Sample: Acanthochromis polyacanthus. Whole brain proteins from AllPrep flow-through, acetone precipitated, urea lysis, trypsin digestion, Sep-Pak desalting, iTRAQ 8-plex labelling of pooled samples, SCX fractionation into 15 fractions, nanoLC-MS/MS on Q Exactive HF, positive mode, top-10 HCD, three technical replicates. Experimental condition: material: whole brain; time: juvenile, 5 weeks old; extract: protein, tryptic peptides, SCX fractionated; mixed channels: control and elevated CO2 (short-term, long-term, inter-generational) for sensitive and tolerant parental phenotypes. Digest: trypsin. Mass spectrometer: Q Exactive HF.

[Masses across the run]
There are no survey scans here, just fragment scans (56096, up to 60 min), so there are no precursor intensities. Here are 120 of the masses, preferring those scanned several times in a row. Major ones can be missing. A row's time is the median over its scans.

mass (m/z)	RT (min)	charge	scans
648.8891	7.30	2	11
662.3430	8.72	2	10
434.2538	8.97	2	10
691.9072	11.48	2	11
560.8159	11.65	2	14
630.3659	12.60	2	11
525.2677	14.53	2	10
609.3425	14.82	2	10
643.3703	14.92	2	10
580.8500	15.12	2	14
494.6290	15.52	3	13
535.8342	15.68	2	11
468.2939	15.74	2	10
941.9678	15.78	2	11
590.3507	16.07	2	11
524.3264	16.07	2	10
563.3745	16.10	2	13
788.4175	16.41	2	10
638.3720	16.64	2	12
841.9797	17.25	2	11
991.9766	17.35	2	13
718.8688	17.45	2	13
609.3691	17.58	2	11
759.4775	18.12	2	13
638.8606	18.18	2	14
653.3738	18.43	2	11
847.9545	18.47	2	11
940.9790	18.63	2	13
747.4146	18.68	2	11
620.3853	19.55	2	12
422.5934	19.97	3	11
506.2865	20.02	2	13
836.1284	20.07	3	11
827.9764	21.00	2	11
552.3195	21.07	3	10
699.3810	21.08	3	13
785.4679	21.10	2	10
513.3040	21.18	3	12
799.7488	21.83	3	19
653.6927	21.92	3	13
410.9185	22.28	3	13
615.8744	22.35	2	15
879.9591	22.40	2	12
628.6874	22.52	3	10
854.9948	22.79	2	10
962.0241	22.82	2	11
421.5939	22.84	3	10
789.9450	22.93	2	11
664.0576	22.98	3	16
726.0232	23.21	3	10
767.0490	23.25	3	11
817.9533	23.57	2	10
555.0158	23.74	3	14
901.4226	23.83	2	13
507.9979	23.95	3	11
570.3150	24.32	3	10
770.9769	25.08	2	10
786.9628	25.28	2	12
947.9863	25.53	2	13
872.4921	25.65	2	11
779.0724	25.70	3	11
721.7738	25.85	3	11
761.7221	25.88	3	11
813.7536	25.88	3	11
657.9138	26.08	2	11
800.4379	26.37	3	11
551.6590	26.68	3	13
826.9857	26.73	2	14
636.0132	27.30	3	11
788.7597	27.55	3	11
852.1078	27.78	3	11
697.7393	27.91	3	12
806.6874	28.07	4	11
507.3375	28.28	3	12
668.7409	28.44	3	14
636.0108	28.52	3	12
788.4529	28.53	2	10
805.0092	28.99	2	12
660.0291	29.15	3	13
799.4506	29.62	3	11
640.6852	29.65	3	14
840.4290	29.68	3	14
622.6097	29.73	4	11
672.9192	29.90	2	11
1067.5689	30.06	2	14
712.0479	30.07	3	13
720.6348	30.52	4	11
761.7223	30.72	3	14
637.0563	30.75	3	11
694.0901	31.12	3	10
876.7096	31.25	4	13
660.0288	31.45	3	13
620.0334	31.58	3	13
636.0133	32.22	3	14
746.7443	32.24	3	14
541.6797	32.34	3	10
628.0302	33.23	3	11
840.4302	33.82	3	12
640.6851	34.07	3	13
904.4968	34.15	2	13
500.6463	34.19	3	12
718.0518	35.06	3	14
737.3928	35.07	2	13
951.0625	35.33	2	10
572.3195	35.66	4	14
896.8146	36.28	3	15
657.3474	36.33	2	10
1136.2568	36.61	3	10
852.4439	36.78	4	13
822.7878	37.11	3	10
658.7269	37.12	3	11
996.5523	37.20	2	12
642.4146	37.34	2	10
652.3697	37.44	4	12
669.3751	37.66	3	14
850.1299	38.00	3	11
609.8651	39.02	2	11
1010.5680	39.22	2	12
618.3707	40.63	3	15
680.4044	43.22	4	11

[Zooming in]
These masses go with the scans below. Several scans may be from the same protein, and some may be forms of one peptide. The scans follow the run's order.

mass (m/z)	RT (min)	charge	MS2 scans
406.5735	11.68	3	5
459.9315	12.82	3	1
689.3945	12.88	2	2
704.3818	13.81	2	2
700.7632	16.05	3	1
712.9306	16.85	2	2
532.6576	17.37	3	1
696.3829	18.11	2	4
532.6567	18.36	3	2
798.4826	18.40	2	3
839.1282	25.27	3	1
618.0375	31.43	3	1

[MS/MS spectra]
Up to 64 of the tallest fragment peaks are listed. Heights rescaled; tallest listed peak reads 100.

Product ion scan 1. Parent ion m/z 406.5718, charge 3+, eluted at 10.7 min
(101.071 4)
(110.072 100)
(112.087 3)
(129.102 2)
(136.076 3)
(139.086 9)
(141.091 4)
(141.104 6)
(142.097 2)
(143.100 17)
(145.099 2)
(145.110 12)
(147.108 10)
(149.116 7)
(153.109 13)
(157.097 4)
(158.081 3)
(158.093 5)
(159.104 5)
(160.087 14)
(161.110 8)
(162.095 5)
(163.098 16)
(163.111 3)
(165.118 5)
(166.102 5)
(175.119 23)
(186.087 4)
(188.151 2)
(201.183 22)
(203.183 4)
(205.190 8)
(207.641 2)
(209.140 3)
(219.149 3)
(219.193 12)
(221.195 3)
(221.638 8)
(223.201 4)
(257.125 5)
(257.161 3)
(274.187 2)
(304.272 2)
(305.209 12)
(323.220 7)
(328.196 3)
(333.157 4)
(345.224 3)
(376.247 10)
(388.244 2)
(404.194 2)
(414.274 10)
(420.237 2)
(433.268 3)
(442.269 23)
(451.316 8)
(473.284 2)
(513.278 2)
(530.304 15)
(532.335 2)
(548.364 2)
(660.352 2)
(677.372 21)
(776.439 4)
Annotated peaks:
110.072 → Imm-H
175.119 → y1
442.269 → b1
677.372 → y6
530.304 → y5
414.274 → a1
221.638 → b1^2
158.093 → y1-NH3
257.125 → internal-GQA
776.439 → y7
101.071 → Imm-Q
186.087 → internal-GQ
333.157 → internal-FGQ
257.161 → y2-NH3
112.087 → Imm-R-NH3
328.196 → y3-NH3
345.224 → y3
404.194 → internal-FGQA
274.187 → y2
513.278 → y5-NH3
473.284 → y4
Best candidate: (+304.21)-HVFGQAVR
Estimated probability: 0.99

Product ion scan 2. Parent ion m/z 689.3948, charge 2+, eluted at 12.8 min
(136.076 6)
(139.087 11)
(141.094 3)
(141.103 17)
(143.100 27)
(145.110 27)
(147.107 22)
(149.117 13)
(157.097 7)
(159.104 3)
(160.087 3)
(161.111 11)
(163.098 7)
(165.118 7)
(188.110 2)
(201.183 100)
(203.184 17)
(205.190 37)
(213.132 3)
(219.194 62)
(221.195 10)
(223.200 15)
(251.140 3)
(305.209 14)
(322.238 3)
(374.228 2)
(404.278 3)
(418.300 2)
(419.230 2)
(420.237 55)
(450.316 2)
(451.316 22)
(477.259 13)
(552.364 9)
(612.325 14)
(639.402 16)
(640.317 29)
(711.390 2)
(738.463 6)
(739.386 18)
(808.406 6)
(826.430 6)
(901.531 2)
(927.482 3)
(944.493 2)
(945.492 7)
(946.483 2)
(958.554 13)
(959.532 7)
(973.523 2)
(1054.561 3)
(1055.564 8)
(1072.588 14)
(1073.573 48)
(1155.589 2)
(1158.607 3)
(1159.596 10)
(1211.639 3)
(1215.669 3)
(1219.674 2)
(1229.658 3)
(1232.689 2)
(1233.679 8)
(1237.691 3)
Annotated peaks:
420.237 → b1
640.317 → b3
451.316 → y1
739.386 → b4
639.402 → y3
305.209 → tag ion
612.325 → a3
477.259 → b2
958.554 → y6
552.364 → y2
738.463 → y4
826.430 → b5
808.406 → b5-H2O
136.076 → Imm-Y
927.482 → b6
901.531 → y5
Best candidate: (+304.21)-DGYVSTK(+304.21)
Estimated probability: 0.99

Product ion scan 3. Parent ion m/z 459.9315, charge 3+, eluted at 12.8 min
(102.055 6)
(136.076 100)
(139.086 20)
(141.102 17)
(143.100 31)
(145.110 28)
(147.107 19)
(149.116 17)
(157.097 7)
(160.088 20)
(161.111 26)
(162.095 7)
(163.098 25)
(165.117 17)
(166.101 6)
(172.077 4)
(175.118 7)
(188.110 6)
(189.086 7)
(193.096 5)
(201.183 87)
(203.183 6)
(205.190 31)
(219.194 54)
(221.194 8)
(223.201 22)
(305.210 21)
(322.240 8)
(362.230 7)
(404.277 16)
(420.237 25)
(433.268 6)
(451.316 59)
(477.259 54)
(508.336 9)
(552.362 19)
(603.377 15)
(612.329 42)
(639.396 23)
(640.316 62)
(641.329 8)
Same neutral mass as scan 2, at another charge and at about the same time. The peaks in common include scan 2's b1, b2, b3, y1, y2 and y3.
Annotated peaks:
136.076 → Imm-Y
640.316 → b3
451.316 → y1
477.259 → b2
612.329 → a3
420.237 → b1
639.396 → y3
305.210 → tag ion
552.362 → y2
189.086 → internal-ST
Best candidate: (+304.21)-DGYVSTK(+304.21)
Estimated probability: 0.99

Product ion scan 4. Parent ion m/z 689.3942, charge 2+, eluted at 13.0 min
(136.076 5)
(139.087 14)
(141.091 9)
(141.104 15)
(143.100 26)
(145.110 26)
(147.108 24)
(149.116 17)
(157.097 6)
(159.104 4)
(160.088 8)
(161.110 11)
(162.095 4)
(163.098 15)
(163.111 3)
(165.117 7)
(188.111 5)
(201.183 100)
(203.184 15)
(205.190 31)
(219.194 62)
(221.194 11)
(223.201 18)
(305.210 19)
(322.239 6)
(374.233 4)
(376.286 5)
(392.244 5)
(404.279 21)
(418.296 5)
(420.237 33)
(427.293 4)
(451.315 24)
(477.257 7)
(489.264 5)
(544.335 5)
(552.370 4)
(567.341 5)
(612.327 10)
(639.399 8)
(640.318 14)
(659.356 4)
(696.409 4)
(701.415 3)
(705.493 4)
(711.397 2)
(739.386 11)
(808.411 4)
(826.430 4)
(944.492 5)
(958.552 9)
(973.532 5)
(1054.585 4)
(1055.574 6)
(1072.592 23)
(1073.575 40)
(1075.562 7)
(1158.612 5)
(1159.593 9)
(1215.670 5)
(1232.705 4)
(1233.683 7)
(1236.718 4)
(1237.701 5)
Same neutral mass as scan 3, at another charge and at about the same time. Recurring here: scan 3's b1, b2, b3, y1, y2 and y3.
Annotated peaks:
420.237 → b1
451.315 → y1
305.210 → tag ion
640.318 → b3
739.386 → b4
612.327 → a3
958.552 → y6
639.399 → y3
477.257 → b2
136.076 → Imm-Y
392.244 → a1
826.430 → b5
808.411 → b5-H2O
552.370 → y2
711.397 → a4
Best candidate: (+304.21)-DGYVSTK(+304.21)
Estimated probability: 0.99

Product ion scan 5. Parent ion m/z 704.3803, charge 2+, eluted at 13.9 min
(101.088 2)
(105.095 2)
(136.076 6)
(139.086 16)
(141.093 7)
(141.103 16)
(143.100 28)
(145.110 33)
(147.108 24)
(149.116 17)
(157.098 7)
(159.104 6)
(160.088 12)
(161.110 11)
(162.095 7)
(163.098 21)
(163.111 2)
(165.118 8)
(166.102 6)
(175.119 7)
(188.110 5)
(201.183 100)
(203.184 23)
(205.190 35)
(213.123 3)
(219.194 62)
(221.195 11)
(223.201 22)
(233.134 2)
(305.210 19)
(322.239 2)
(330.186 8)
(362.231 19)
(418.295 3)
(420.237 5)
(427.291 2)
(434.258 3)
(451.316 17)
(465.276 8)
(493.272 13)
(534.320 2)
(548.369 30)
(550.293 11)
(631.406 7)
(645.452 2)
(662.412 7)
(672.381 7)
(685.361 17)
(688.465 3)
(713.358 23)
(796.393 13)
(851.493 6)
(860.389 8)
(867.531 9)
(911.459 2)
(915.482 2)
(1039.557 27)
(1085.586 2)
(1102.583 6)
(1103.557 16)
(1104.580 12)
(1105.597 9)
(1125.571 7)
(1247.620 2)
Annotated peaks:
548.369 → y2
713.358 → b4
305.210 → tag ion
362.231 → b1
685.361 → a4
451.316 → y1
796.393 → b5-CH4SO
493.272 → b2
550.293 → b3
860.389 → b5
465.276 → a2
672.381 → precursor-CH4SO^2
631.406 → y3-CH4SO
136.076 → Imm-Y
851.493 → y5-CH4SO
915.482 → y5
Best candidate: (+304.21)-GMGYM(+15.99)PK(+304.21)
Estimated probability: 0.99

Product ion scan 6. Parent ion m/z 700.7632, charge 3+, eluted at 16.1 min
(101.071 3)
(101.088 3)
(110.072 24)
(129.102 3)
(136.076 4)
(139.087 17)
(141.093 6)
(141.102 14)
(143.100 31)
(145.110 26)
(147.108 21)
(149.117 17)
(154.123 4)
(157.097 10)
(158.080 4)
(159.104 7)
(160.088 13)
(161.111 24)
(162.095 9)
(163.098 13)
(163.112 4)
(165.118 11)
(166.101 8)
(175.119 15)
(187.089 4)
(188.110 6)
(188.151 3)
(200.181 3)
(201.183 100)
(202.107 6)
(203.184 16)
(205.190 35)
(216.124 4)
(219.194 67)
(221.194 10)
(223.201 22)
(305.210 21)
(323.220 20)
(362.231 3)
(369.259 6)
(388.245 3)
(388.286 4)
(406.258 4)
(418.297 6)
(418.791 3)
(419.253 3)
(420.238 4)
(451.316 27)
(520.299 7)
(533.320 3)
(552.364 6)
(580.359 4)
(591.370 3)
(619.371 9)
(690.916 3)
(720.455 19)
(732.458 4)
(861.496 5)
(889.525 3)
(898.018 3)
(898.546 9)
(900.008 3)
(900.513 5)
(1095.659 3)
Annotated peaks:
451.316 → y1
305.210 → tag ion
720.455 → y4
619.371 → b3
520.299 → b2
552.364 → y2
861.496 → b5
732.458 → b4
406.258 → b1
591.370 → a3
690.916 → b7^2
Best candidate: (+304.21)-TNVLESK(+304.21)PATK(+304.21)
Estimated probability: 0.90

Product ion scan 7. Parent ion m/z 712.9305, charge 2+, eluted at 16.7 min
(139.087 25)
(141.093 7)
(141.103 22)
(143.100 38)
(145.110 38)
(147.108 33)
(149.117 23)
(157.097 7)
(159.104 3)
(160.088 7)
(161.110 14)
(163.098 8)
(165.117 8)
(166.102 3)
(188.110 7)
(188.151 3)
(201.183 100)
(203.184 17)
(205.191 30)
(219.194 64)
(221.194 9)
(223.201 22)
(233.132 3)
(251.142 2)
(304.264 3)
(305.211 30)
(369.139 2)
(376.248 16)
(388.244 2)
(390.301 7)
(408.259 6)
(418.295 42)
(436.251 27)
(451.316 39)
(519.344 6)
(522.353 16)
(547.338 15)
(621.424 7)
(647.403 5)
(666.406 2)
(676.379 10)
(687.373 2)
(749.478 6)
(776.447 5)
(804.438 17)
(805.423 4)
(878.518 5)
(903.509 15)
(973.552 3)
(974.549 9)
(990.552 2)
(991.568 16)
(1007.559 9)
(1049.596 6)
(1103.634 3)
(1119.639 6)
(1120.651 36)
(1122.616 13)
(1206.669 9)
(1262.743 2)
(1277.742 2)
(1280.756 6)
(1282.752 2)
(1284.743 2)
Annotated peaks:
418.295 → b1
451.316 → y1
305.211 → tag ion
804.438 → b4
522.353 → y2
547.338 → b2
903.509 → b5
676.379 → b3
974.549 → b6
1007.559 → y6
621.424 → y3
390.301 → a1
519.344 → a2
749.478 → y4
878.518 → y5
776.447 → a4
Best candidate: (+304.21)-LEEQVAK(+304.21)
Estimated probability: 0.99

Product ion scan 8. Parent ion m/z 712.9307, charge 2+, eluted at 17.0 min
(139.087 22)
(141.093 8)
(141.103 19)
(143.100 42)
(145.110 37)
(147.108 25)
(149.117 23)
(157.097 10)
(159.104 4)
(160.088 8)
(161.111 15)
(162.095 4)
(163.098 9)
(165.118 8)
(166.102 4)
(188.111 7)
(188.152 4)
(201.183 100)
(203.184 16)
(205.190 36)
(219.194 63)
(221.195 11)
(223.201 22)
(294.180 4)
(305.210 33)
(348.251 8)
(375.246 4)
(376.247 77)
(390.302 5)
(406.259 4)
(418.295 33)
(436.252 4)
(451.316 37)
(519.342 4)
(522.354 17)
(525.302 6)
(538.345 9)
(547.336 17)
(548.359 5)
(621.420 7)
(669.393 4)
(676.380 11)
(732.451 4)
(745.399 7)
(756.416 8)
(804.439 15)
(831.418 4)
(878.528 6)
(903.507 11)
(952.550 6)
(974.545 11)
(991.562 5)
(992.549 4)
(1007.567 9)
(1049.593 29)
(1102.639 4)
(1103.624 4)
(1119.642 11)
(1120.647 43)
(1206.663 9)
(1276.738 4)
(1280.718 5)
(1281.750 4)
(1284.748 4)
The same precursor as scan 7 and at about the same time. Shared peaks include that scan's b4, b5, b6, y1, y2, y3, y5 and y6.
Annotated peaks:
451.316 → y1
418.295 → b1
305.210 → tag ion
547.336 → b2
522.354 → y2
804.439 → b4
676.380 → b3
974.545 → b6
903.507 → b5
1007.567 → y6
621.420 → y3
878.528 → y5
390.302 → a1
519.342 → a2
732.451 → y4-NH3
375.246 → y4^2
Best candidate: (+304.21)-LEEQVAK(+304.21)
Estimated probability: 0.99

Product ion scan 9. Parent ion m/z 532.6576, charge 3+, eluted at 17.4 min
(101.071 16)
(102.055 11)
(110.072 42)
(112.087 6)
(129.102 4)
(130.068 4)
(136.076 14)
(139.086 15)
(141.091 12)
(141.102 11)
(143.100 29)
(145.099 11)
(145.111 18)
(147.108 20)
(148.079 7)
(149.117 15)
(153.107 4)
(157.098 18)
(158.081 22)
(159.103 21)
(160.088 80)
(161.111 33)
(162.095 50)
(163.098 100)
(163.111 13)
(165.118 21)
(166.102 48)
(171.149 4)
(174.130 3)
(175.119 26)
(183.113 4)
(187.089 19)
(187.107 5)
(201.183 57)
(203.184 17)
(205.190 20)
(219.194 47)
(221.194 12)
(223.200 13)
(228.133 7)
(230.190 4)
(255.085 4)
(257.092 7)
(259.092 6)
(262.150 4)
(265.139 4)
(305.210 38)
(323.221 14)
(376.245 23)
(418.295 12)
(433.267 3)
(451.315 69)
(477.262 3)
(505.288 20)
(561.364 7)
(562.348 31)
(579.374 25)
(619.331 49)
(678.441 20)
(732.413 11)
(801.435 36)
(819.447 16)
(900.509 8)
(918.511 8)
Annotated peaks:
451.315 → y1
619.331 → b3
305.210 → tag ion
801.435 → b5-H2O
562.348 → y2-NH3
579.374 → y2
376.245 → b1
678.441 → y3
505.288 → b2
819.447 → b5
101.071 → Imm-Q
102.055 → Imm-E
732.413 → b4
900.509 → b6-H2O
918.511 → b6
561.364 → y2-H2O
Best candidate: (+304.21)-AENISVVQK(+304.21)
Estimated probability: 0.99

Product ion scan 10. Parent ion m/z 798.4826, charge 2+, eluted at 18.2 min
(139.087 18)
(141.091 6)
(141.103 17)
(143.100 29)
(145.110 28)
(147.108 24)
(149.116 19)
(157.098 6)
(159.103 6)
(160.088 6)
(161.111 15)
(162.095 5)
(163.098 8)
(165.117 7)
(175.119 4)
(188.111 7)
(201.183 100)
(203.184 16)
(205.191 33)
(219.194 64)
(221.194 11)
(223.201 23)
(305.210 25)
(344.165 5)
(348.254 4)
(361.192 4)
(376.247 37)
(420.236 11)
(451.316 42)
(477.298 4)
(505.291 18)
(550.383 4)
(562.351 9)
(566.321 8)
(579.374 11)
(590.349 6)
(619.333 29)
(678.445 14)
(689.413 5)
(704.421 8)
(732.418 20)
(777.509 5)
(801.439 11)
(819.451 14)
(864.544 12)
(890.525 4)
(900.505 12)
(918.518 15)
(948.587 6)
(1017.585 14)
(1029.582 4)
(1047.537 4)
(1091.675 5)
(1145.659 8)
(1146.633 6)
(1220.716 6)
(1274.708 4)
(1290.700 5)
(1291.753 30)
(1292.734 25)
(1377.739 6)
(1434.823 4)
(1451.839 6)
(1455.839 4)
Same neutral mass as scan 9, in a different charge state. The peaks in common include that scan's b2, b3, b4, b5, b6, y1, y2 and y3.
Annotated peaks:
451.316 → y1
376.247 → b1
619.333 → b3
305.210 → tag ion
732.418 → b4
505.291 → b2
918.518 → b6
819.451 → b5
1017.585 → b7
678.445 → y3
864.544 → y5
900.505 → b6-H2O
579.374 → y2
801.439 → b5-H2O
562.351 → y2-NH3
704.421 → a4
1220.716 → y8
1091.675 → y7
777.509 → y4
890.525 → a6
477.298 → a2
348.254 → a1
Best candidate: (+304.21)-AENISVVQK(+304.21)
Estimated probability: 0.99

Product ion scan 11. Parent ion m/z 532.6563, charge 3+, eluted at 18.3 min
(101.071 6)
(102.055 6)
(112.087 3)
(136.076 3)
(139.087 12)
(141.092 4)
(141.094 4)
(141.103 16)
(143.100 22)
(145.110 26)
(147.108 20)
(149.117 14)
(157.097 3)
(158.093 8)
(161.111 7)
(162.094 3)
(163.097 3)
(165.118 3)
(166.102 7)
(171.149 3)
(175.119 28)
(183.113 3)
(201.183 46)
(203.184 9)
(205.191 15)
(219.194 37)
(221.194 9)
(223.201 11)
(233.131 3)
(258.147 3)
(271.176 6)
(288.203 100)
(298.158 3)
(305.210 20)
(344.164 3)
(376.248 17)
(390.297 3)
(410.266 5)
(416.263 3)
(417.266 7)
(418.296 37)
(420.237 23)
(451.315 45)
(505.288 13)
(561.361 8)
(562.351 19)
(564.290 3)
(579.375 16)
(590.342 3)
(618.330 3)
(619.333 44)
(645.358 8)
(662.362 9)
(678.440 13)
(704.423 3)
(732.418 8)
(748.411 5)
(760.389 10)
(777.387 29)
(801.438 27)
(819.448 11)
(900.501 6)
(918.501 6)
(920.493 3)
The same neutral mass as scan 10, at another charge and at about the same time. The peaks in common include that scan's b1, b2, b3, b4, b5, y1, y2 and y3.
Annotated peaks:
451.315 → y1
619.333 → b3
801.438 → b5-H2O
305.210 → tag ion
562.351 → y2-NH3
376.248 → b1
579.375 → y2
505.288 → b2
678.440 → y3
819.448 → b5
561.361 → y2-H2O
732.418 → b4
900.501 → b6-H2O
102.055 → Imm-E
101.071 → Imm-Q
704.423 → a4
Best candidate: (+304.21)-AENISVVQK(+304.21)
Estimated probability: 0.99

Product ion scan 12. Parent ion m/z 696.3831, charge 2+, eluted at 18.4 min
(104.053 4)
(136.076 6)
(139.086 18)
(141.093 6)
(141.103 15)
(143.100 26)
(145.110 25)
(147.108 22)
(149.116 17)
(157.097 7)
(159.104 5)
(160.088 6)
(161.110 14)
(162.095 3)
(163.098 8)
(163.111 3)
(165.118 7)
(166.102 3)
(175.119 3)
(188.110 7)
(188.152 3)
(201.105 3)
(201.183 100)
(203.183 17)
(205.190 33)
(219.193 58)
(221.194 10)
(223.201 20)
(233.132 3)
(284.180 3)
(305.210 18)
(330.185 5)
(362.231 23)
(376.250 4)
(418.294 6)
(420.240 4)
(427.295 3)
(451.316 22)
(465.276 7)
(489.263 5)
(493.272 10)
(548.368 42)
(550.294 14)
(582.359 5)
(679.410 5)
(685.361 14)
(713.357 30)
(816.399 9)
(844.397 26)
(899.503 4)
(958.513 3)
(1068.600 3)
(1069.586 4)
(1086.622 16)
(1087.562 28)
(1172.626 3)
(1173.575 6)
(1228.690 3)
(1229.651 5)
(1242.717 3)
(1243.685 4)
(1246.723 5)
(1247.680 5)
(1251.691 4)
Relative to scan 5, the neutral mass is about 15.99 Da lighter. Recurring here: that scan's b1, b2, b3, b4, y1 and y2. Shifted by that mass: scan 5's b5 to 844.397, y5 to 899.503.
Annotated peaks:
548.368 → y2
713.357 → b4
844.397 → b5
362.231 → b1
451.316 → y1
305.210 → tag ion
685.361 → a4
550.294 → b3
493.272 → b2
816.399 → a5
465.276 → a2
136.076 → Imm-Y
679.410 → y3
104.053 → Imm-M
899.503 → y5
Best candidate: (+304.21)-GMGYMPK(+304.21)
Estimated probability: 0.99

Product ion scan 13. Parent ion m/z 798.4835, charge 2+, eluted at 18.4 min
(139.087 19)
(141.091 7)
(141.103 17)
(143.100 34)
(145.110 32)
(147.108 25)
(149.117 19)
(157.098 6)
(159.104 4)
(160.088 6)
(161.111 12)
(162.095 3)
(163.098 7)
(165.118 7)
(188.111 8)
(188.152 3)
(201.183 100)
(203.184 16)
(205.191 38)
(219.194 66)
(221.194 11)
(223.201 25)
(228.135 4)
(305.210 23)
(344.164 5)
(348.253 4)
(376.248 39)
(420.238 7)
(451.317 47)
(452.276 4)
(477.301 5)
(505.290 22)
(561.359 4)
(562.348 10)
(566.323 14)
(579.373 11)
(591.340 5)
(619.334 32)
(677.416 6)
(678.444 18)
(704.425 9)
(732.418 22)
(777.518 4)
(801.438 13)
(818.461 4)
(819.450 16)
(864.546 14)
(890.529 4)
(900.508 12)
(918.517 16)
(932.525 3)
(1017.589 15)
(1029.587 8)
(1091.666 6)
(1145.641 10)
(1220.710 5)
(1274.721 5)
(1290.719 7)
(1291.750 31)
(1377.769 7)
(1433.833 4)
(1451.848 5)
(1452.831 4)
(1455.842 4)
The same neutral mass as scan 9, at another charge. The peaks in common include that scan's b2, b3, b4, b5, b6, y1, y2 and y3.
Annotated peaks:
451.317 → y1
376.248 → b1
619.334 → b3
305.210 → tag ion
732.418 → b4
505.290 → b2
678.444 → y3
819.450 → b5
918.517 → b6
1017.589 → b7
864.546 → y5
801.438 → b5-H2O
900.508 → b6-H2O
579.373 → y2
562.348 → y2-NH3
1145.641 → b8
704.425 → a4
1091.666 → y7
477.301 → a2
1220.710 → y8
591.340 → a3
777.518 → y4
348.253 → a1
Best candidate: (+304.21)-AENISVVQK(+304.21)
Estimated probability: 0.99

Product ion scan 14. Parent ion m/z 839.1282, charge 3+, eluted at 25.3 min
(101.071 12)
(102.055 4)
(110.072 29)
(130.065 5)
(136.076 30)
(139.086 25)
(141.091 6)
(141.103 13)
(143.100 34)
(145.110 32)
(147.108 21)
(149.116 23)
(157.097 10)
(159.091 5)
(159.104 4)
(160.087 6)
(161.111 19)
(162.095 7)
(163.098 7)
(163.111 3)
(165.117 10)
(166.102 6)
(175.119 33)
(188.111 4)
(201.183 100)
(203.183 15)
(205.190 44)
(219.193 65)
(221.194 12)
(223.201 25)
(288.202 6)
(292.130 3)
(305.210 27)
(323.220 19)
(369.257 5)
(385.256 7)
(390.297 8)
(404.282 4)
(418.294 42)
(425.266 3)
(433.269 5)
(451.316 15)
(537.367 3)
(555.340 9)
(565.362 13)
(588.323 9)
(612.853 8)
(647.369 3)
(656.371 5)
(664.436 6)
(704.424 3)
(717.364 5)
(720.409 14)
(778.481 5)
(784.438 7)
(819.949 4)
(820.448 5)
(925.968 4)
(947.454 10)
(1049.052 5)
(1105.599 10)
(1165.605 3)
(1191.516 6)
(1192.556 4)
Annotated peaks: none
Best candidate: none found

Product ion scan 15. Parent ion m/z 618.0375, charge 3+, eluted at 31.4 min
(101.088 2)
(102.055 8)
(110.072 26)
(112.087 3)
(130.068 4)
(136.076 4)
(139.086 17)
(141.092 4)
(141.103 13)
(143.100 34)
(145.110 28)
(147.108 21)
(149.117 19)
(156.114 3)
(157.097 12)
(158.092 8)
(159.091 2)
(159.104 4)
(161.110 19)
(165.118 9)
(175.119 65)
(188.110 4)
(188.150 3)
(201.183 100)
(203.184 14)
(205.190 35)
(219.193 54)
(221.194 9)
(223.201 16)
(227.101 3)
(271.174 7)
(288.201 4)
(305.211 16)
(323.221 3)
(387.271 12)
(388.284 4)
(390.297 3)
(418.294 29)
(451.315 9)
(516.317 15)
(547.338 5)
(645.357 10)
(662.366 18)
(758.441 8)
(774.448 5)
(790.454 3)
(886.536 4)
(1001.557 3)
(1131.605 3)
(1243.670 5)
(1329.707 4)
Annotated peaks:
175.119 → y1
418.294 → b1
662.366 → b3
305.211 → tag ion
516.317 → y4
387.271 → y3
645.357 → y5
102.055 → Imm-E
158.092 → y1-NH3
758.441 → y6
271.174 → y2-NH3
547.338 → b2
774.448 → b8-NH3^2
288.201 → y2
112.087 → Imm-R-NH3
Best candidate: (+304.21)-IEDK(+304.21)LEEVLR
Estimated probability: 0.99

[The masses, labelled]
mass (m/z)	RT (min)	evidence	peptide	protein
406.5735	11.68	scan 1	(+304.21)-HVFGQAVR	Coronin (A0A3Q1F4F1)
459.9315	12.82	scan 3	(+304.21)-DGYVSTK(+304.21)	Coronin (A0A3Q1F4F1)
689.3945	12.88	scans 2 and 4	(+304.21)-DGYVSTK(+304.21)	Coronin (A0A3Q1F4F1)
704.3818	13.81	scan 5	(+304.21)-GMGYM(+15.99)PK(+304.21)	Coronin (A0A3Q1F4F1)
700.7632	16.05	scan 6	(+304.21)-TNVLESK(+304.21)PATK(+304.21)	Coronin (A0A3Q1F4F1)
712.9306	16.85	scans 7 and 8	(+304.21)-LEEQVAK(+304.21)	Coronin (A0A3Q1F4F1)
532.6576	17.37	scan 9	(+304.21)-AENISVVQK(+304.21)	Coronin (A0A3Q1F4F1)
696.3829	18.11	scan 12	(+304.21)-GMGYMPK(+304.21)	Coronin (A0A3Q1F4F1)
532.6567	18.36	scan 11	(+304.21)-AENISVVQK(+304.21)	Coronin (A0A3Q1F4F1)
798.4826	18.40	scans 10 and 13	(+304.21)-AENISVVQK(+304.21)	Coronin (A0A3Q1F4F1)
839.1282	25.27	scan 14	unlabelled	-
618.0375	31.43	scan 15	(+304.21)-IEDK(+304.21)LEEVLR	Coronin (A0A3Q1F4F1)

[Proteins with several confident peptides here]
- Scans 1, 2, 3, 4, 5, 6, 7, 8, 9, 10, 11, 12, 13 and 15: 7 peptides of Coronin (A0A3Q1F4F1). These scans cover residues 13-20, 317-323, 393-399, 408-427, 437-446 and 465-471 of its 474 residues.